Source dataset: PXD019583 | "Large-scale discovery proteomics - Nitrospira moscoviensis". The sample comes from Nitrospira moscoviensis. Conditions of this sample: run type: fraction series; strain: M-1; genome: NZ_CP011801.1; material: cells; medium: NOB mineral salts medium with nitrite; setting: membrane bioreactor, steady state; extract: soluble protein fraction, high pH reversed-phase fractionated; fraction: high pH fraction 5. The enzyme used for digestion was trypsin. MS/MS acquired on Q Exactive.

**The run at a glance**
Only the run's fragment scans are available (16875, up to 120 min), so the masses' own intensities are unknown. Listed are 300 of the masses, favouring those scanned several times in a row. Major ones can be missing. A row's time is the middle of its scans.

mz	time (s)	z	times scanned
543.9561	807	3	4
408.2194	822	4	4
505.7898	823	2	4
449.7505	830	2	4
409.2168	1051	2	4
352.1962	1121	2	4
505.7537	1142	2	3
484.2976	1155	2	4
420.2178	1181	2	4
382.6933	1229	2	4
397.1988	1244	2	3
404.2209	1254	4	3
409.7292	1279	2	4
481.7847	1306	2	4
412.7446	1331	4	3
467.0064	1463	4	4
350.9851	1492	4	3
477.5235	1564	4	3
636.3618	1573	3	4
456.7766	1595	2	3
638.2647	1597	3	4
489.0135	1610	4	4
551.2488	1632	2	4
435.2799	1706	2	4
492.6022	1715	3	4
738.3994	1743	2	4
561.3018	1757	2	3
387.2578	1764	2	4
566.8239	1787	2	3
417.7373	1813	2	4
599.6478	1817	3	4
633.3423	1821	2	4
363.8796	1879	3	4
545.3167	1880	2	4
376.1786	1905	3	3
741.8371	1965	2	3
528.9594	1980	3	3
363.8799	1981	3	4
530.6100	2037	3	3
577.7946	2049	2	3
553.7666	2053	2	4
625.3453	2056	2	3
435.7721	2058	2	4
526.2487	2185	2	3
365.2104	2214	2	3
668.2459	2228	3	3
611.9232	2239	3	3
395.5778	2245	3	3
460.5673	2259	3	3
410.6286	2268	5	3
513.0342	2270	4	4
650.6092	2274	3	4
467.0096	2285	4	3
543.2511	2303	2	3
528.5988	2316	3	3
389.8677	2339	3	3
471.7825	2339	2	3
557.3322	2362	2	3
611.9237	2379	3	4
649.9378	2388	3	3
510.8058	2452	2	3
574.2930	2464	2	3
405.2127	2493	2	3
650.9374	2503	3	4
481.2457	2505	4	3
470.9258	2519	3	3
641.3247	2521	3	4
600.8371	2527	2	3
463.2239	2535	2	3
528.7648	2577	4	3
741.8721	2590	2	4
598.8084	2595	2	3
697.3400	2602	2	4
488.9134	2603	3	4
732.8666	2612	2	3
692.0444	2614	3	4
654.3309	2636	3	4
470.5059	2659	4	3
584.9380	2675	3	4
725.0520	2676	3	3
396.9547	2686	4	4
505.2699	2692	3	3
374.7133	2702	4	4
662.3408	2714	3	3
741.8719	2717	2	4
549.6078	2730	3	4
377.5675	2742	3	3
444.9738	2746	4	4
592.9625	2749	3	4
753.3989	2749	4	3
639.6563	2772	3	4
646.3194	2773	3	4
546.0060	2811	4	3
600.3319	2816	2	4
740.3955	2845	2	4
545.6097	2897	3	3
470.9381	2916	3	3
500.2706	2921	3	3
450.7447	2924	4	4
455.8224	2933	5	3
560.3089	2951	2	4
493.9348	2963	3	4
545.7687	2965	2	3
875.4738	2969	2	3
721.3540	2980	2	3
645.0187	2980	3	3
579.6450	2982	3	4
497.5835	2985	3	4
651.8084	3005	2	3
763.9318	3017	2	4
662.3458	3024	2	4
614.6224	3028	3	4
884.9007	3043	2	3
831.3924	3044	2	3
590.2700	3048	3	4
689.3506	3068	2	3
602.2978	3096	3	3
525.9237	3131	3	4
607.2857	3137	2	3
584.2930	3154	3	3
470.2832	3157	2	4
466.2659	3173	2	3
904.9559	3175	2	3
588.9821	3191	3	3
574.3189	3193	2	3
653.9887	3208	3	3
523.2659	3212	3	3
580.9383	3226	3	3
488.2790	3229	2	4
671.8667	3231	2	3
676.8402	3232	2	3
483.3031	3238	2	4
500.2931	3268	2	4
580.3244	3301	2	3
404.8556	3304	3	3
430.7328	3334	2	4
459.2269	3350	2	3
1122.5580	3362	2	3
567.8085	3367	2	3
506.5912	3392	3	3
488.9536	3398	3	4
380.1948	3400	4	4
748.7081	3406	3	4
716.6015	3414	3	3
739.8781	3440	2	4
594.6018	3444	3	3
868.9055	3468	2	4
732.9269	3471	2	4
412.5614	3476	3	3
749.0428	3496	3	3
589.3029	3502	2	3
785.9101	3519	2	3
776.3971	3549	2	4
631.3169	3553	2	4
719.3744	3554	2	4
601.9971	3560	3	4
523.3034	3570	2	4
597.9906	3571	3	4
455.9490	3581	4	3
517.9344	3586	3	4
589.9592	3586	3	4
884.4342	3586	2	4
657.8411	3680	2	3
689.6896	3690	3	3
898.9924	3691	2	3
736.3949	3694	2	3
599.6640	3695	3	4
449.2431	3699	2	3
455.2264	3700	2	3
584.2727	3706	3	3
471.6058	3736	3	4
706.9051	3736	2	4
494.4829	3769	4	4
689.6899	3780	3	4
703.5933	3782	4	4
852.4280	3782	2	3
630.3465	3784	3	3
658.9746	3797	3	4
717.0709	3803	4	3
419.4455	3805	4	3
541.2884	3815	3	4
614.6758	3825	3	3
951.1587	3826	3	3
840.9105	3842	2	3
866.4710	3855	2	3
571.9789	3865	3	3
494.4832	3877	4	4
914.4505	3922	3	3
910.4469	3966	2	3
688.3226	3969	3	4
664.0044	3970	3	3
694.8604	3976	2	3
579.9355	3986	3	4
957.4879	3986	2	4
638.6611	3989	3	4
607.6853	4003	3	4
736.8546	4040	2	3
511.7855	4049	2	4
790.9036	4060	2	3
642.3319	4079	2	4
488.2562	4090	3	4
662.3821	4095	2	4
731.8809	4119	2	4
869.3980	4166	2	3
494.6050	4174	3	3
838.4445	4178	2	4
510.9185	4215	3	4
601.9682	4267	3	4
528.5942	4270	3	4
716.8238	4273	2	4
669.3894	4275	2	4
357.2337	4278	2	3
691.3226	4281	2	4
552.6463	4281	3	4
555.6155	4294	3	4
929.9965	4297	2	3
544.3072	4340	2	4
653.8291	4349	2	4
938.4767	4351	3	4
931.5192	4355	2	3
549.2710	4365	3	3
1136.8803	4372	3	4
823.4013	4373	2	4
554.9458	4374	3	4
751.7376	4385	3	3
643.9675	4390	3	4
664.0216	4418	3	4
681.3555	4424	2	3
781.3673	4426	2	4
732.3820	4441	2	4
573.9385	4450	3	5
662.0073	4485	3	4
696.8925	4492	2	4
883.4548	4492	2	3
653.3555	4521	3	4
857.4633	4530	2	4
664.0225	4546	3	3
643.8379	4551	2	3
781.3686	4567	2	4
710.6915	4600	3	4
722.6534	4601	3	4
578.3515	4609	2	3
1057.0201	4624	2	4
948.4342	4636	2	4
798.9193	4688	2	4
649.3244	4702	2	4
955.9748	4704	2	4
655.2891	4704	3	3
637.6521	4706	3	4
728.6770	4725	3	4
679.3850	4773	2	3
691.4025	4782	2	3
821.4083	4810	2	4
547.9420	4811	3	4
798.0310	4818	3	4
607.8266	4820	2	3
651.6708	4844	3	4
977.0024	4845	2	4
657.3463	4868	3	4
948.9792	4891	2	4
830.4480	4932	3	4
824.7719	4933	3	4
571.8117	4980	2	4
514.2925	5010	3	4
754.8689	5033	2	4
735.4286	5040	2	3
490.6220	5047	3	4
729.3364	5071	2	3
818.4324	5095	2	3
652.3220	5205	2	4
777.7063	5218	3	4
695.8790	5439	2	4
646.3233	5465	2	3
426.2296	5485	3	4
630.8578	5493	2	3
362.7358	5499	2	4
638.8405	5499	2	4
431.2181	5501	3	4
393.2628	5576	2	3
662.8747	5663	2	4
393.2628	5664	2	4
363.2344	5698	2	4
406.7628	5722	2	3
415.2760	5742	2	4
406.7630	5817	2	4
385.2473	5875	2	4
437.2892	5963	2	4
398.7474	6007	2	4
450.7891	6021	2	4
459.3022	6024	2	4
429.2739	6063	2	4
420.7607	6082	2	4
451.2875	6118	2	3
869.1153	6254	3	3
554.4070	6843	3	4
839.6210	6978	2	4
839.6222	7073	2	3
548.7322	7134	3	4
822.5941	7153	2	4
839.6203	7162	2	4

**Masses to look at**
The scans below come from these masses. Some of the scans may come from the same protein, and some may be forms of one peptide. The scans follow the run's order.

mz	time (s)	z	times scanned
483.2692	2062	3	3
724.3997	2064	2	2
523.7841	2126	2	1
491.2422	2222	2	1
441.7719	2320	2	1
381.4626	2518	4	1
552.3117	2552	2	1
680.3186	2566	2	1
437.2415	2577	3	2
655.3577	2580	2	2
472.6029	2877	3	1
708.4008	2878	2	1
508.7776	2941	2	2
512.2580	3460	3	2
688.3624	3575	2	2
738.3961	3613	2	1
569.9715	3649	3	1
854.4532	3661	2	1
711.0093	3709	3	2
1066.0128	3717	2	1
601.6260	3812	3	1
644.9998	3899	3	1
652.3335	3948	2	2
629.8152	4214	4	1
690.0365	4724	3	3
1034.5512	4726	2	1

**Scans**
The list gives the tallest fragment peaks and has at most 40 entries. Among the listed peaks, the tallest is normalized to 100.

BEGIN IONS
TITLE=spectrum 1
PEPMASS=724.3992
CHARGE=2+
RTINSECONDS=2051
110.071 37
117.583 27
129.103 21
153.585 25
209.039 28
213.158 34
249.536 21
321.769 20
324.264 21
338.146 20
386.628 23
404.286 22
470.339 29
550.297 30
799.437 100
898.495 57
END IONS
Ion assignments:
799.437: y8
898.495: y9 +V
213.158: b2 +VL
550.297: b5 +AEH
338.146: internal AEH
110.071: imm(H)
Putative peptide: VLAEHVGSPQALAR
Chance of being right: 0.60
Not ruled out: other [0.40]

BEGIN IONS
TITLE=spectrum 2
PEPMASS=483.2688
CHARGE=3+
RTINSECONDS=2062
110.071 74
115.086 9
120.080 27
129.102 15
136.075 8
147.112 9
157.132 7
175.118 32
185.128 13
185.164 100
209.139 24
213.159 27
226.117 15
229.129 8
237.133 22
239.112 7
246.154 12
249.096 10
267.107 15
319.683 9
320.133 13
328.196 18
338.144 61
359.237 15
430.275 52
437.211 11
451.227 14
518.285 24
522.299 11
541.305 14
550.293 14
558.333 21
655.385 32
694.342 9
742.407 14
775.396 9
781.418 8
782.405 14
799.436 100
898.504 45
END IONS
Ion assignments:
175.118: y1 +R
246.154: y2 +A
359.237: y3 +L
430.275: y4 +A
558.333: y5 +Q
655.385: y6 +P
328.196: y6^2
799.436: y8 +GS
898.504: y9 +V
518.285: y10^2 +H
213.159: b2 +VL
550.293: b5 +AEH
229.129: y2-NH3
541.305: y5-NH3
319.683: y6-NH3^2
782.405: y8-NH3
185.164: a2
522.299: a5
157.132: internal LA-CO
185.128: internal LA
209.139: internal HV-CO
226.117: internal PQ
237.133: internal HV
239.112: internal EH-CO
249.096: internal EH-H2O
267.107: internal EH
320.133: internal AEH-H2O
338.144: internal AEH
437.211: internal AEHV
451.227: internal LAEH
110.071: imm(H)
Putative peptide: VLAEHVGSPQALAR
Chance of being right: 0.99

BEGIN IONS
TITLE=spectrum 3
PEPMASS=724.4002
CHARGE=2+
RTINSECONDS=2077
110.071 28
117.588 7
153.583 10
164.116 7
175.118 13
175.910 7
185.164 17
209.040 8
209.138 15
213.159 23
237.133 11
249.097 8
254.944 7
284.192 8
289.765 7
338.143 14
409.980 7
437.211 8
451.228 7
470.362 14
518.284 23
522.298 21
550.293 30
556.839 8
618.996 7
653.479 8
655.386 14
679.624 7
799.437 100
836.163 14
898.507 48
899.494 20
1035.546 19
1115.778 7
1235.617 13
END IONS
Same neutral mass as scan 2, at another charge and at about the same time. Recurring here: that scan's b2, b5, y1, y6, y8, y9 and y10^2.
Ion assignments:
175.118: y1 +R
655.386: y6
799.437: y8 +GS
898.507: y9 +V
1035.546: y10 +H
518.284: y10^2
213.159: b2 +VL
284.192: b3 +A
550.293: b5 +EH
185.164: a2
522.298: a5
209.138: internal HV-CO
237.133: internal HV
338.143: internal AEH
437.211: internal AEHV
451.228: internal LAEH
110.071: imm(H)
Putative peptide: VLAEHVGSPQALAR
Chance of being right: 0.99

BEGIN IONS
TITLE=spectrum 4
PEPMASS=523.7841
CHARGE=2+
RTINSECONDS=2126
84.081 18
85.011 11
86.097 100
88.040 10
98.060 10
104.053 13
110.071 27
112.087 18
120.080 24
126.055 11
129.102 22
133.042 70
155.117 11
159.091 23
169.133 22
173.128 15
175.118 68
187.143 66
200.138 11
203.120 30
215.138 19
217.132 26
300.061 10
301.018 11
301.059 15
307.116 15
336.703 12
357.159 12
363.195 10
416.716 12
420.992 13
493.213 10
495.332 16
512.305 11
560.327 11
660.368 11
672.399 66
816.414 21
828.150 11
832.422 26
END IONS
Ion assignments:
175.118: y1 +R
363.195: y3 +TS
672.399: y6 +PVL
336.703: y6^2
832.422: y7 +C[+57.0215]
416.716: y7^2
215.138: b2 +TL
357.159: b3-H2O
187.143: a2
86.097: imm(L/I)
112.087: imm(R-NH3)
133.042: imm(C(cam))
Putative peptide: TLC[+57.0215]PVLTSR
Chance of being right: 0.95

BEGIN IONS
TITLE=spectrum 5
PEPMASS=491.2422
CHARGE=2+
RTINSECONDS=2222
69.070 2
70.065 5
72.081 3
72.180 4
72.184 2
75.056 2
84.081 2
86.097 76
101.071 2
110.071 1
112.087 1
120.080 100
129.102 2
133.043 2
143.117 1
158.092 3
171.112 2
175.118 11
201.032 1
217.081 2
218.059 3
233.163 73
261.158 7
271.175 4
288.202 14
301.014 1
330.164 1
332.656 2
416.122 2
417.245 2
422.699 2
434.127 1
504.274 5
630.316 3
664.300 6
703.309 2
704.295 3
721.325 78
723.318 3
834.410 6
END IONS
Ion assignments:
175.118: y1 +R
288.202: y2 +L
417.245: y3 +E
504.274: y4 +S
664.300: y5 +C[+57.0215]
332.656: y5^2
721.325: y6 +G
834.410: y7 +I
261.158: b2 +FI
158.092: y1-NH3
271.175: y2-NH3
703.309: y6-H2O
704.295: y6-NH3
233.163: a2
143.117: internal IG-CO
171.112: internal IG
217.081: internal SE
218.059: internal GC[+57.0215]
330.164: internal SEL
86.097: imm(L/I)
112.087: imm(R-NH3)
120.080: imm(F)
133.043: imm(C(cam))
Putative peptide: FIGC[+57.0215]SELR
Chance of being right: 0.99

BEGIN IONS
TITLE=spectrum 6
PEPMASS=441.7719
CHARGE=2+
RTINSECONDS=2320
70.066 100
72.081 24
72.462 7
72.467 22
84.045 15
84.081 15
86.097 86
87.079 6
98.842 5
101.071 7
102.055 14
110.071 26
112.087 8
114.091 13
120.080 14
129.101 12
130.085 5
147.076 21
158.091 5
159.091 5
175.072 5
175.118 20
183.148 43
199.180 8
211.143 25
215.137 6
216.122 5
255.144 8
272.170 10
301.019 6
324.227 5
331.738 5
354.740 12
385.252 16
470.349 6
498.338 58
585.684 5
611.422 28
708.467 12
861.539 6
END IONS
Ion assignments:
175.118: y1 +R
272.170: y2 +P
385.252: y3 +I
498.338: y4 +I
611.422: y5 +L
708.467: y6 +P
354.740: y6^2
175.072: b2 +SS
158.091: y1-NH3
255.144: y2-NH3
147.076: a2
183.148: internal PL-CO
211.143: internal PL
324.227: internal PLI
70.066: imm(P)
86.097: imm(L/I)
112.087: imm(R-NH3)
Putative peptide: SSPLIIPR
Chance of being right: 0.99

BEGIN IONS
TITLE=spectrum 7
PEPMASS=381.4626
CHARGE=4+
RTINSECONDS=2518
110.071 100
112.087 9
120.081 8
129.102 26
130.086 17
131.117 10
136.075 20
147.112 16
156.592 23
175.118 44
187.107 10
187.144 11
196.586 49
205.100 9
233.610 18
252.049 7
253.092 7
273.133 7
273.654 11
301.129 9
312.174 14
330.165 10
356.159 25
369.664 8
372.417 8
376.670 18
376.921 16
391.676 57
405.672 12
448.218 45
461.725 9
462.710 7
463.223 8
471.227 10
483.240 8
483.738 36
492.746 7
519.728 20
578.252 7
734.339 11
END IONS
Ion assignments:
147.112: y1 +K
273.654: y4^2 +HYV
129.102: y1-H2O
130.086: y1-NH3
110.071: imm(H)
136.075: imm(Y)
Putative peptide: LQTLHDVGLHYVK
Chance of being right: 0.60
Not ruled out: other [0.40]

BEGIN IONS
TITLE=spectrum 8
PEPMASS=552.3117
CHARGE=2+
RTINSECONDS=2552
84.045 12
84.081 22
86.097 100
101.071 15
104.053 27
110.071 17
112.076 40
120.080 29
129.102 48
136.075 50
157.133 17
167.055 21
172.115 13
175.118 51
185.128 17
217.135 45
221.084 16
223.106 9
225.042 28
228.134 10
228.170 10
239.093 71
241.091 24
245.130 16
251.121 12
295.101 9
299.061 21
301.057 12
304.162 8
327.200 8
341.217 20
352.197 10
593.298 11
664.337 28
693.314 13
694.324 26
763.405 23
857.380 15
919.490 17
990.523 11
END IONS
Ion assignments:
175.118: y1 +R
593.298: y5
664.337: y6 +A
763.405: y7 +V
919.490: y8 +K[+27.9949]
990.523: y9 +A
185.128: b2 +IA
341.217: b3 +K[+27.9949]
157.133: a2
327.200: internal AK[+27.9949]V
84.045: imm(E-H2O)
86.097: imm(L/I)
120.080: imm(F)
Putative peptide: IAK[+27.9949]VAFEAAR
Chance of being right: 0.90

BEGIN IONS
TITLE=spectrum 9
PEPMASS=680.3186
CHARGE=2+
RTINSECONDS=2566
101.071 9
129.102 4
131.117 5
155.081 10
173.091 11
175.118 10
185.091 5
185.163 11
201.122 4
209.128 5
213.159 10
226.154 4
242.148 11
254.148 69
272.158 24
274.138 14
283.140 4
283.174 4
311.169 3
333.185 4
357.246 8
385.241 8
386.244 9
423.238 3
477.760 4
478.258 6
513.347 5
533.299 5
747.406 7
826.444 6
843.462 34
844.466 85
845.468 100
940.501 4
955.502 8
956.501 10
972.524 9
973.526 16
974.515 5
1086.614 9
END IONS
Ion assignments:
274.138: y3 +PSA
101.071: imm(Q)
Putative peptide: LHAM[+15.9949]QFQDVPSA
Chance of being right: 0.60
Not ruled out: other [0.40]

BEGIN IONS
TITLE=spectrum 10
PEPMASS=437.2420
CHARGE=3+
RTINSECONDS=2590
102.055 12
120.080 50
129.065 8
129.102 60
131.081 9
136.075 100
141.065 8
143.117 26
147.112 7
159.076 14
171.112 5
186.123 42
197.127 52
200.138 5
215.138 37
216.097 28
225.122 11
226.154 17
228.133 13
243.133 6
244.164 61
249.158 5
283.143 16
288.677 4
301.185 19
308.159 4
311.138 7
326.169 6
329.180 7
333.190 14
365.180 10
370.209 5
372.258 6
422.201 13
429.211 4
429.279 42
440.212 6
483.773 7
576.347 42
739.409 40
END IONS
Ion assignments:
147.112: y1 +K
244.164: y2 +P
372.258: y3 +K
429.279: y4 +G
576.347: y5 +F
288.677: y5^2
739.409: y6 +Y
370.209: y6^2
483.773: y9^2 +GGI
243.133: b2 +EL
129.102: y1-H2O
226.154: y2-H2O
225.122: b2-H2O
326.169: b3-H2O
440.212: b5-H2O
102.055: a1
215.138: a2
131.081: internal TG-CO
141.065: internal TG-H2O
143.117: internal GI-CO
159.076: internal TG
171.112: internal GI
186.123: internal GK
216.097: internal TGG
228.133: internal GGI
283.143: internal YF-CO
311.138: internal YF
329.180: internal LTGG
333.190: internal FGK
120.080: imm(F)
136.075: imm(Y)
Putative peptide: ELTGGIYFGKPK
Chance of being right: 0.99

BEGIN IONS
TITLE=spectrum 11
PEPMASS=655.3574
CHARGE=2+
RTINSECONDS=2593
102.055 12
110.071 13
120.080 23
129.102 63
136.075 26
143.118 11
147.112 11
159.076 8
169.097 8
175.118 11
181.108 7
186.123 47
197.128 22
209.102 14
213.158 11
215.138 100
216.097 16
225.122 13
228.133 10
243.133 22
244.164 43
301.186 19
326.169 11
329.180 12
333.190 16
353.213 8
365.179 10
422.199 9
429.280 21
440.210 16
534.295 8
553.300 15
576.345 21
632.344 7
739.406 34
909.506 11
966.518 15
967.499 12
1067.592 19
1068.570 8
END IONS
The same neutral mass as scan 10, in a different charge state and at about the same time. Shared peaks include scan 10's b2, y1, y2, y4, y5 and y6.
Ion assignments:
147.112: y1 +K
244.164: y2 +P
429.280: y4 +GK
576.345: y5 +F
739.406: y6 +Y
909.506: y8 +GI
1067.592: y10 +TG
534.295: y10^2
243.133: b2 +EL
129.102: y1-H2O
225.122: b2-H2O
326.169: b3-H2O
440.210: b5-H2O
553.300: b6-H2O
102.055: a1
215.138: a2
159.076: internal TG
186.123: internal GK
216.097: internal TGG
228.133: internal GGI
329.180: internal LTGG
333.190: internal FGK
120.080: imm(F)
136.075: imm(Y)
Putative peptide: ELTGGIYFGKPK
Chance of being right: 0.99

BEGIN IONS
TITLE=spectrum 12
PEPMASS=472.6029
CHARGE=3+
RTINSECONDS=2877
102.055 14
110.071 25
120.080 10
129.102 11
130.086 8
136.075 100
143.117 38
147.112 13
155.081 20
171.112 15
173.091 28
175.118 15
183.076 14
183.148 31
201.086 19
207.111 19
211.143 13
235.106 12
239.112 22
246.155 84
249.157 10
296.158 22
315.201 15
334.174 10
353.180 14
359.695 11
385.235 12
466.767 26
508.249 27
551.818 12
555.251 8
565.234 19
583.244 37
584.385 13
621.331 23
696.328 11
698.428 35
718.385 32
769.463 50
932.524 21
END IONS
Ion assignments:
147.112: y1 +K
315.201: y3 +PA
584.385: y5 +LR
698.428: y6 +N
769.463: y7 +A
385.235: y7^2
932.524: y8 +Y
466.767: y8^2
551.818: y10^2 +GL
201.086: b2 +EA
129.102: y1-H2O
130.086: y1-NH3
183.076: b2-H2O
296.158: b3-H2O
353.180: b4-H2O
102.055: a1
173.091: a2
143.117: internal LG-CO
171.112: internal LG
207.111: internal YA-CO
235.106: internal YA
334.174: internal GLY
136.075: imm(Y)
Putative peptide: EALGLYANLRPAK
Chance of being right: 0.99
Probable co-eluting peptide: HTASGELPLFDAR (3+), giving y1 175.118, b2 239.112, y2 246.155, y4 508.249, b6 583.244, y5 621.331, b7 696.328, y6 718.385

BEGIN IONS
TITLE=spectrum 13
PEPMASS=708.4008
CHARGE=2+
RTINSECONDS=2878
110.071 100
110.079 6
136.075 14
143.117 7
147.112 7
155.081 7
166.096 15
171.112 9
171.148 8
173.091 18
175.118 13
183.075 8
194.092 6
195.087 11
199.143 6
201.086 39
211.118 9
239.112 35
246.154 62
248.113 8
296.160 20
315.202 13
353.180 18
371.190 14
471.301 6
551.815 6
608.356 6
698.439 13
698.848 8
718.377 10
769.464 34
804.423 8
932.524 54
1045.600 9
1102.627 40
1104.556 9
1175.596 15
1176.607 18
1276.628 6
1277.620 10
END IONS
The same neutral mass as scan 12, at another charge and at about the same time. Shared peaks include scan 12's b2, y1, y3, y7, y8 and y10^2.
Ion assignments:
147.112: y1 +K
315.202: y3 +PA
471.301: y4 +R
769.464: y7 +ANL
932.524: y8 +Y
1045.600: y9 +L
1102.627: y10 +G
551.815: y10^2
608.356: y11^2 +L
201.086: b2 +EA
371.190: b4 +LG
718.377: b7 +LYA
183.075: b2-H2O
296.160: b3-H2O
353.180: b4-H2O
173.091: a2
143.117: internal LG-CO
171.112: internal LG
136.075: imm(Y)
Putative peptide: EALGLYANLRPAK
Chance of being right: 0.99

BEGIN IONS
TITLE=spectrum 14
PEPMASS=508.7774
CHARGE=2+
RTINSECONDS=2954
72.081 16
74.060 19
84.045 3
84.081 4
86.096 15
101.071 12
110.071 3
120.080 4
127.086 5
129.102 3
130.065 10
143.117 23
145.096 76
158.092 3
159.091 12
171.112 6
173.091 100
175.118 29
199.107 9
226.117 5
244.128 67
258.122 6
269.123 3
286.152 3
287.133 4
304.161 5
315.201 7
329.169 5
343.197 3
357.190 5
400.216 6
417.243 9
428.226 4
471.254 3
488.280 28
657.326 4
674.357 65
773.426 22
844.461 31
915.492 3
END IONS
Ion assignments:
175.118: y1 +R
304.161: y2 +E
417.243: y3 +L
488.280: y4 +A
674.357: y5 +W
773.426: y6 +V
844.461: y7 +A
915.492: y8 +A
173.091: b2 +TA
244.128: b3 +A
343.197: b4 +V
158.092: y1-NH3
286.152: y2-H2O
287.133: y2-NH3
400.216: y3-NH3
471.254: y4-NH3
657.326: y5-NH3
329.169: y5-NH3^2
226.117: b3-H2O
74.060: a1
145.096: a2
315.201: a4
143.117: internal AV-CO
171.112: internal AV
258.122: internal WA
357.190: internal AVW
428.226: internal AAVW
72.081: imm(V)
84.045: imm(E-H2O)
86.096: imm(L/I)
159.091: imm(W)
Putative peptide: TAAVWALER
Chance of being right: 0.99

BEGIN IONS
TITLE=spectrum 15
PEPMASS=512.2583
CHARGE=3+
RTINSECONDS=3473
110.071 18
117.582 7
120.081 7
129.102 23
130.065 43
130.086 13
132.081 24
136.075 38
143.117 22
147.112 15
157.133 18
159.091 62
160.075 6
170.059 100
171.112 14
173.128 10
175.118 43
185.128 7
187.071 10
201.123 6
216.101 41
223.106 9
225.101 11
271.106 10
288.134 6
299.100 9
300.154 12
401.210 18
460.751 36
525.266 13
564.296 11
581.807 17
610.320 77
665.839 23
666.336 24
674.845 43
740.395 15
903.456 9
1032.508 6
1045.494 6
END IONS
Ion assignments:
175.118: y1 +R
401.210: y3 +PE
460.751: y7^2
525.266: y8^2 +E
581.807: y9^2 +L
610.320: y10^2 +G
674.845: y11^2 +E
740.395: y6-NH3
903.456: y7-NH3
1032.508: y8-NH3
665.839: y11-H2O^2
666.336: y11-NH3^2
288.134: a2
143.117: internal GL-CO
171.112: internal GL
173.128: internal SL-CO
187.071: internal EG
201.123: internal SL
300.154: internal EGL
136.075: imm(Y)
159.091: imm(W)
Putative peptide: WEGLEYSLRPER
Chance of being right: 0.99

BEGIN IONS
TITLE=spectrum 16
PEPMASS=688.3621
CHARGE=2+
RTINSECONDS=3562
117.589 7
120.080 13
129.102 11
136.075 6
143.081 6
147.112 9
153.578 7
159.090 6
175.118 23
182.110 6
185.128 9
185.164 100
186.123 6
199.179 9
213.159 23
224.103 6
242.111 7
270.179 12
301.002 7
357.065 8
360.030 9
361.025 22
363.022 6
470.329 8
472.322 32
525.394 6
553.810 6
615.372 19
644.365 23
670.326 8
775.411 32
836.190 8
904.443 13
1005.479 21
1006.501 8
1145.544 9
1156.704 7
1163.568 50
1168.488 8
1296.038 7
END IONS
Ion assignments:
175.118: y1 +R
472.322: y4 +AIL
644.365: y6 +GD
775.411: y7 +M
904.443: y8 +E
1163.568: y11 +GTT
213.159: b2 +IV
270.179: b3 +G
185.164: a2
185.128: internal AI
Putative peptide: IVGTTEMGDAILR
Chance of being right: 0.99

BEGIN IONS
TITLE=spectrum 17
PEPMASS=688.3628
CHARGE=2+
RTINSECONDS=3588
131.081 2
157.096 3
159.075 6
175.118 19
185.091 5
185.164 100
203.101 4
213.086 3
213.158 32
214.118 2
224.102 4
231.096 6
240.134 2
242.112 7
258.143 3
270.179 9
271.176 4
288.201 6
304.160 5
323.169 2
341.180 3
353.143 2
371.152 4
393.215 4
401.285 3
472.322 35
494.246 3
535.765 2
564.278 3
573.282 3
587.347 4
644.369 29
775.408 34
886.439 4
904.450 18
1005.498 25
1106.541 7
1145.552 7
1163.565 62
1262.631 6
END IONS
The same precursor as scan 16 and at about the same time. Recurring here: scan 16's b2, b3, y1, y4, y6, y7, y8 and y11.
Ion assignments:
175.118: y1 +R
288.201: y2 +L
401.285: y3 +I
472.322: y4 +A
587.347: y5 +D
644.369: y6 +G
775.408: y7 +M
904.450: y8 +E
1005.498: y9 +T
1106.541: y10 +T
1163.565: y11 +G
1262.631: y12 +V
213.158: b2 +IV
270.179: b3 +G
271.176: y2-NH3
886.439: y8-H2O
494.246: y9-H2O^2
1145.552: y11-H2O
573.282: y11-H2O^2
185.164: a2
131.081: internal GT-CO
157.096: internal VG
159.075: internal GT
185.091: internal TT-H2O
203.101: internal TT
213.086: internal TE-H2O
231.096: internal TE
240.134: internal VGT-H2O
258.143: internal VGT
Putative peptide: IVGTTEMGDAILR
Chance of being right: 0.99

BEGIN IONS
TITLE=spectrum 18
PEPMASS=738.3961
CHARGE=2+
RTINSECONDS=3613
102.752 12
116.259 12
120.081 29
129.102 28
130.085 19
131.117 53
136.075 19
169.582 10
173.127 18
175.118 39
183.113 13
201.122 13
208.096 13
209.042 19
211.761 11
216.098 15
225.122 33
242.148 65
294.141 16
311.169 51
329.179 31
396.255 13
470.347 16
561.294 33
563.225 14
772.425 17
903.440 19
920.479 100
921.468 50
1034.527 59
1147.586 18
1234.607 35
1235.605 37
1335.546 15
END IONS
Ion assignments:
175.118: y1 +R
561.294: y5
920.479: y8 +PYV
1034.527: y9 +N
242.148: b2 +LQ
329.179: b3 +S
903.440: y8-NH3
225.122: b2-NH3
311.169: b3-H2O
173.127: internal SI-CO
183.113: internal SI-H2O
201.122: internal SI
216.098: internal QS
136.075: imm(Y)
Putative peptide: LQSINPYVGSLER
Chance of being right: 0.99

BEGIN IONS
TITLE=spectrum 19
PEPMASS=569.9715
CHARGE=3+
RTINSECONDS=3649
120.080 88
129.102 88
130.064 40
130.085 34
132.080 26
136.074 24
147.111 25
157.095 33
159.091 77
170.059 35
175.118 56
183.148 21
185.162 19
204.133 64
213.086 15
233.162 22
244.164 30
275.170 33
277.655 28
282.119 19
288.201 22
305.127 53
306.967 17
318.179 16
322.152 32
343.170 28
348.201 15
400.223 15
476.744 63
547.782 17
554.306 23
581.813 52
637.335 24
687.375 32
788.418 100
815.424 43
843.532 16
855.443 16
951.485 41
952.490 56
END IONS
Ion assignments:
147.111: y1 +K
204.133: y2 +G
275.170: y3 +A
815.424: y9
952.490: y10 +H
476.744: y10^2
581.813: y12^2 +PI
157.095: b2 +VG
130.085: y1-NH3
637.335: y13-H2O^2
129.102: a2
213.086: internal PD
282.119: internal HGS
318.179: internal GLF
348.201: internal PIH
120.080: imm(F)
Putative peptide: VGLFEPIHGSAPDIAGK
Chance of being right: 0.90

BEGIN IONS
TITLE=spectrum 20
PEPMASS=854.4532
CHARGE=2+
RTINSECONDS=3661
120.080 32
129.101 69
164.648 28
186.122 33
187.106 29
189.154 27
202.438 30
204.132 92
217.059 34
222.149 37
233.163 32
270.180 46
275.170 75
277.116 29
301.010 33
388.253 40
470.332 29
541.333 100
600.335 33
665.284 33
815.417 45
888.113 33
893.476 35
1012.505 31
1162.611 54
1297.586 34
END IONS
The same neutral mass as scan 19, in a different charge state and at about the same time. Recurring here: that scan's y2, y3 and y9.
Ion assignments:
204.132: y2 +GK
275.170: y3 +A
388.253: y4 +I
600.335: y6 +PD
815.417: y9 +GSA
1162.611: y12 +PIH
270.180: b3 +VGL
893.476: b8
186.122: y2-H2O
187.106: y2-NH3
129.101: a2
277.116: internal FE
120.080: imm(F)
Putative peptide: VGLFEPIHGSAPDIAGK
Chance of being right: 0.90

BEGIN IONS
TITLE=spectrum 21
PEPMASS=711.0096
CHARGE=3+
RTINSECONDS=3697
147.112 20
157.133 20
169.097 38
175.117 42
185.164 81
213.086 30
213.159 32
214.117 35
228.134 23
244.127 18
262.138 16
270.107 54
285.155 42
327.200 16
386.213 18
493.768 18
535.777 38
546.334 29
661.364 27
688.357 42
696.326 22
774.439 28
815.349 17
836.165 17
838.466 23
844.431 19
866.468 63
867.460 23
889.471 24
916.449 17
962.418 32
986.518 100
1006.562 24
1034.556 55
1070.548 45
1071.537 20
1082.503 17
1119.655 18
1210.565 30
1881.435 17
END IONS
Ion assignments:
147.112: y1 +K
262.138: y2 +D
688.357: y7
1070.548: y11
535.777: y11^2
815.349: b6
962.418: b7 +F
244.127: y2-H2O
Putative peptide: YHHTFEFVPGDIGGQAIDK
Chance of being right: 0.90

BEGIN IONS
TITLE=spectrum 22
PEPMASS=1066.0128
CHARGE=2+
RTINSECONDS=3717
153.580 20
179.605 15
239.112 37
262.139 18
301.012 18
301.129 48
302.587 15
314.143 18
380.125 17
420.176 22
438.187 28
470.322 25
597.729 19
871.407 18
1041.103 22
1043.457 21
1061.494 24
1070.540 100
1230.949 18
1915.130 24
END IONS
Ion assignments:
262.139: y2 +DK
1070.540: y11
301.129: b2 +YH
438.187: b3 +H
420.176: b3-H2O
239.112: internal HT
314.143: internal GGQA
Putative peptide: YHHTFEFVPGDIGGQAIDK
Chance of being right: 0.60
Not ruled out: other [0.40]

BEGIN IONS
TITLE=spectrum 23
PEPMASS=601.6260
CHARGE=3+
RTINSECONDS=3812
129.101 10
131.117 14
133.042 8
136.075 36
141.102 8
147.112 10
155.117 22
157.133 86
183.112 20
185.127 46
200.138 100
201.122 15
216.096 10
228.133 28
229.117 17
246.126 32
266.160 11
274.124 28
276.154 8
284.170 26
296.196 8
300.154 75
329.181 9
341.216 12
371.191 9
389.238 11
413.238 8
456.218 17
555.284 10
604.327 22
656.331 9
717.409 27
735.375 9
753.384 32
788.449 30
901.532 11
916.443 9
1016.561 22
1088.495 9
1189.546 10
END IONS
Ion assignments:
147.112: y1 +K
284.170: y2 +H
456.218: y4 +GD
555.284: y5 +V
656.331: y6 +T
753.384: y7 +P
916.443: y8 +Y
1088.495: y10 +GD
1189.546: y11 +T
228.133: b2 +NI
341.216: b3 +L
129.101: y1-H2O
266.160: y2-H2O
735.375: y7-H2O
200.138: a2
133.042: imm(C(cam))
136.075: imm(Y)
Putative peptide: NILC[+57.0215]LTGDYPTVGDHK
Chance of being right: 0.99
Probable co-eluting peptide: ALDLALSQIEK (2+), giving b2 185.127, y2 276.154, b3 300.154, y3 389.238, b4 413.238, y5 604.327, y6 717.409, y7 788.449, y8 901.532, y9 1016.561

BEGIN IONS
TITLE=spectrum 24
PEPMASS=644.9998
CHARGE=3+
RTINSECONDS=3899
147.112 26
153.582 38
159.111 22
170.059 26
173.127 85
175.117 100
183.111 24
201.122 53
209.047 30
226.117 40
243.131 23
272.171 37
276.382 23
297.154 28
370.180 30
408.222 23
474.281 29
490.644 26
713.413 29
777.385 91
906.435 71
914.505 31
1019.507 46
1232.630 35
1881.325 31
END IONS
Ion assignments:
175.117: y1 +R
474.281: y3 +LW
777.385: y6 +SSE
906.435: y7 +E
1019.507: y8 +L
1232.630: y10 +NV
201.122: b2 +VT
408.222: b8^2
914.505: b9 +V
183.111: b2-H2O
173.127: a2
Putative peptide: VTSVDKANVLESSELWR
Chance of being right: 0.99

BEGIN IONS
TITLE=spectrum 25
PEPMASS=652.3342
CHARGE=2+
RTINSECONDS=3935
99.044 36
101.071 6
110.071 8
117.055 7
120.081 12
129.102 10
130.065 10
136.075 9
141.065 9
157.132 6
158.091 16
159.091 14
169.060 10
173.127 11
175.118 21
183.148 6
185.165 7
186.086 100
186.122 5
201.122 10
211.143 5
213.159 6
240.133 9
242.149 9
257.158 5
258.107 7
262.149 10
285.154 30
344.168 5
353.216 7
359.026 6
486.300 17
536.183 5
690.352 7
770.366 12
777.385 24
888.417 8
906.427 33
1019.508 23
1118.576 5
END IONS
Relative to scan 24, the neutral mass is about 629.32 Da lighter. Recurring here: that scan's y1, y6, y7 and y8.
Ion assignments:
175.118: y1 +R
690.352: y5
777.385: y6 +S
906.427: y7 +E
1019.508: y8 +L
1118.576: y9 +V
186.086: b2 +AN
285.154: b3 +V
344.168: y2-NH3
888.417: y7-H2O
169.060: b2-NH3
158.091: a2
257.158: a3
185.165: internal VL-CO
213.159: internal VL
159.091: imm(W)
Putative peptide: ANVLESSELWR
Chance of being right: 0.99

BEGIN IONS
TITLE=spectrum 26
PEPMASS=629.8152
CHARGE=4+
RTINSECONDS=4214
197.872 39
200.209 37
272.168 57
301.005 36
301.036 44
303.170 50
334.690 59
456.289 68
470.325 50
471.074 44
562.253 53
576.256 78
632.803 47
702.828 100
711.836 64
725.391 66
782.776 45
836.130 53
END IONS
Ion assignments:
272.168: y2 +PR
456.289: y4 +AI
334.690: y6^2 +PD
725.391: y7 +G
576.256: b10^2
632.803: b11^2 +I
711.836: b13^2 +AS
702.828: b13-H2O^2
Putative peptide: DENEALRDHAIASLGQAGPDAIPR
Chance of being right: 0.90

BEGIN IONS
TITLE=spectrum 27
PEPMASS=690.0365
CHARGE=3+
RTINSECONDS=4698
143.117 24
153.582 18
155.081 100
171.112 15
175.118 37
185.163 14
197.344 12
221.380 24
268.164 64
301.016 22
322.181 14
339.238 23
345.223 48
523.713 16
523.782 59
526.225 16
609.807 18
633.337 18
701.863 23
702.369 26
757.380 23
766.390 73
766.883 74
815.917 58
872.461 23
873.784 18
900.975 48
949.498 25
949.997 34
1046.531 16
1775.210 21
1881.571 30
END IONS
Ion assignments:
175.118: y1 +R
345.223: y3 +VA
523.782: y9^2
609.807: y11^2 +GD
701.863: y13^2 +AL
766.390: y14^2 +E
815.917: y15^2 +V
872.461: y16^2 +L
900.975: y17^2 +G
949.498: y18^2 +P
633.337: y18^3
171.112: b2 +AV
268.164: b3 +P
757.380: y14-H2O^2
143.117: a2
155.081: internal PG
702.369: y13^2 iso1
949.997: y18^2 iso1
Putative peptide: AVPGLVEALGDSTLREDVAR
Chance of being right: 0.99

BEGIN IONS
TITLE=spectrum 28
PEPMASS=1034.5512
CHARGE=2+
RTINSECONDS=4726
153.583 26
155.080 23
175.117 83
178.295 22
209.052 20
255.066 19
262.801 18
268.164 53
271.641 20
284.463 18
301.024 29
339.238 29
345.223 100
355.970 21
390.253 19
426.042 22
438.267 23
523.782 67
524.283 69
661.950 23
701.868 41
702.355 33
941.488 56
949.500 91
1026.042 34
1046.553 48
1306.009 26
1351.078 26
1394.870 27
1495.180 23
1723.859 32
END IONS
Same neutral mass as scan 27, at another charge and at about the same time. Shared peaks include that scan's b3, y1, y3, y13^2 and y18^2.
Ion assignments:
175.117: y1 +R
345.223: y3 +VA
1046.553: y9
701.868: y13^2
949.500: y18^2
268.164: b3 +AVP
438.267: b5 +GL
1723.859: b17
1026.042: prec-NH3^2
155.080: internal PG
Putative peptide: AVPGLVEALGDSTLREDVAR
Chance of being right: 0.90

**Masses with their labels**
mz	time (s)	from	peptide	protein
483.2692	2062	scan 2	VLAEHVGSPQALAR	Putative Peptidase M22 (A0A0K2GAI9)
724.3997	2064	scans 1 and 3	VLAEHVGSPQALAR	Putative Peptidase M22 (A0A0K2GAI9)
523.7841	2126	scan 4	TLC[+57.0215]PVLTSR	Putative Peptidase M22 (A0A0K2GAI9)
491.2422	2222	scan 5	FIGC[+57.0215]SELR	Uncharacterized protein (A0A0K2GI12)
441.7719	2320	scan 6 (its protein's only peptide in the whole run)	SSPLIIPR	rimO (rests on one peptide)
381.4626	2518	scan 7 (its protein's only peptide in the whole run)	LQTLHDVGLHYVK (uncertain)	uvrA, if the peptide is right (rests on one peptide)
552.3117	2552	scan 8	IAK[+27.9949]VAFEAAR	leuB
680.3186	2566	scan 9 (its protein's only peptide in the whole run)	LHAM[+15.9949]QFQDVPSA (uncertain)	msbA, if the peptide is right (rests on one peptide)
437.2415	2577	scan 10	ELTGGIYFGKPK	leuB
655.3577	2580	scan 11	ELTGGIYFGKPK	leuB
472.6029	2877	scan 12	EALGLYANLRPAK	leuB
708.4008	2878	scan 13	EALGLYANLRPAK	leuB
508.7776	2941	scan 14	TAAVWALER	HEAT repeat domain-containing protein (A0A0K2GIV2)
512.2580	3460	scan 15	WEGLEYSLRPER	leuB
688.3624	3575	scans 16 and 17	IVGTTEMGDAILR	leuB
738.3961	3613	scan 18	LQSINPYVGSLER	Uncharacterized protein (A0A0K2GI12)
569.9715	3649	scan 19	VGLFEPIHGSAPDIAGK	leuB
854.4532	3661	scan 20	VGLFEPIHGSAPDIAGK	leuB
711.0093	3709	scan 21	YHHTFEFVPGDIGGQAIDK	leuB
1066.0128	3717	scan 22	YHHTFEFVPGDIGGQAIDK (uncertain)	leuB, if the peptide is right
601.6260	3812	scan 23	NILC[+57.0215]LTGDYPTVGDHK	metF
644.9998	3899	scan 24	VTSVDKANVLESSELWR	leuB
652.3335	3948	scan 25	ANVLESSELWR	leuB
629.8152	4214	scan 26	DENEALRDHAIASLGQAGPDAIPR	HEAT repeat domain-containing protein (A0A0K2GIV2)
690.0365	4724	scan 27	AVPGLVEALGDSTLREDVAR	HEAT repeat domain-containing protein (A0A0K2GIV2)
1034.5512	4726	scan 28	AVPGLVEALGDSTLREDVAR	HEAT repeat domain-containing protein (A0A0K2GIV2)

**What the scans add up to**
- Scans 2, 3 and 4: 2 peptides of Putative Peptidase M22 (NITMOv2_1467, A0A0K2GAI9). These scans cover residues 111-119 and 138-151 of its 261 residues. Scan 1 may belong here too.
- Scans 5 and 18: 2 peptides of Uncharacterized protein (NITMOv2_3875, A0A0K2GI12). These scans cover residues 10-17 and 191-203 of its 224 residues.
- Scans 8, 10, 11, 12, 13, 15, 16, 17, 19, 20, 21, 24 and 25: 9 peptides of 3-isopropylmalate dehydrogenase (leuB, A0A0K2G8M7). These scans cover residues 32-50, 79-90, 97-109, 135-146, 172-181, 187-203, 273-289 and 342-354 of its 357 residues. Scan 22 may belong here too.
- Scans 14, 26, 27 and 28: 3 peptides of HEAT repeat domain-containing protein (NITMOv2_4496, A0A0K2GIV2). These scans cover residues 19-42, 117-125 and 131-150 of its 254 residues.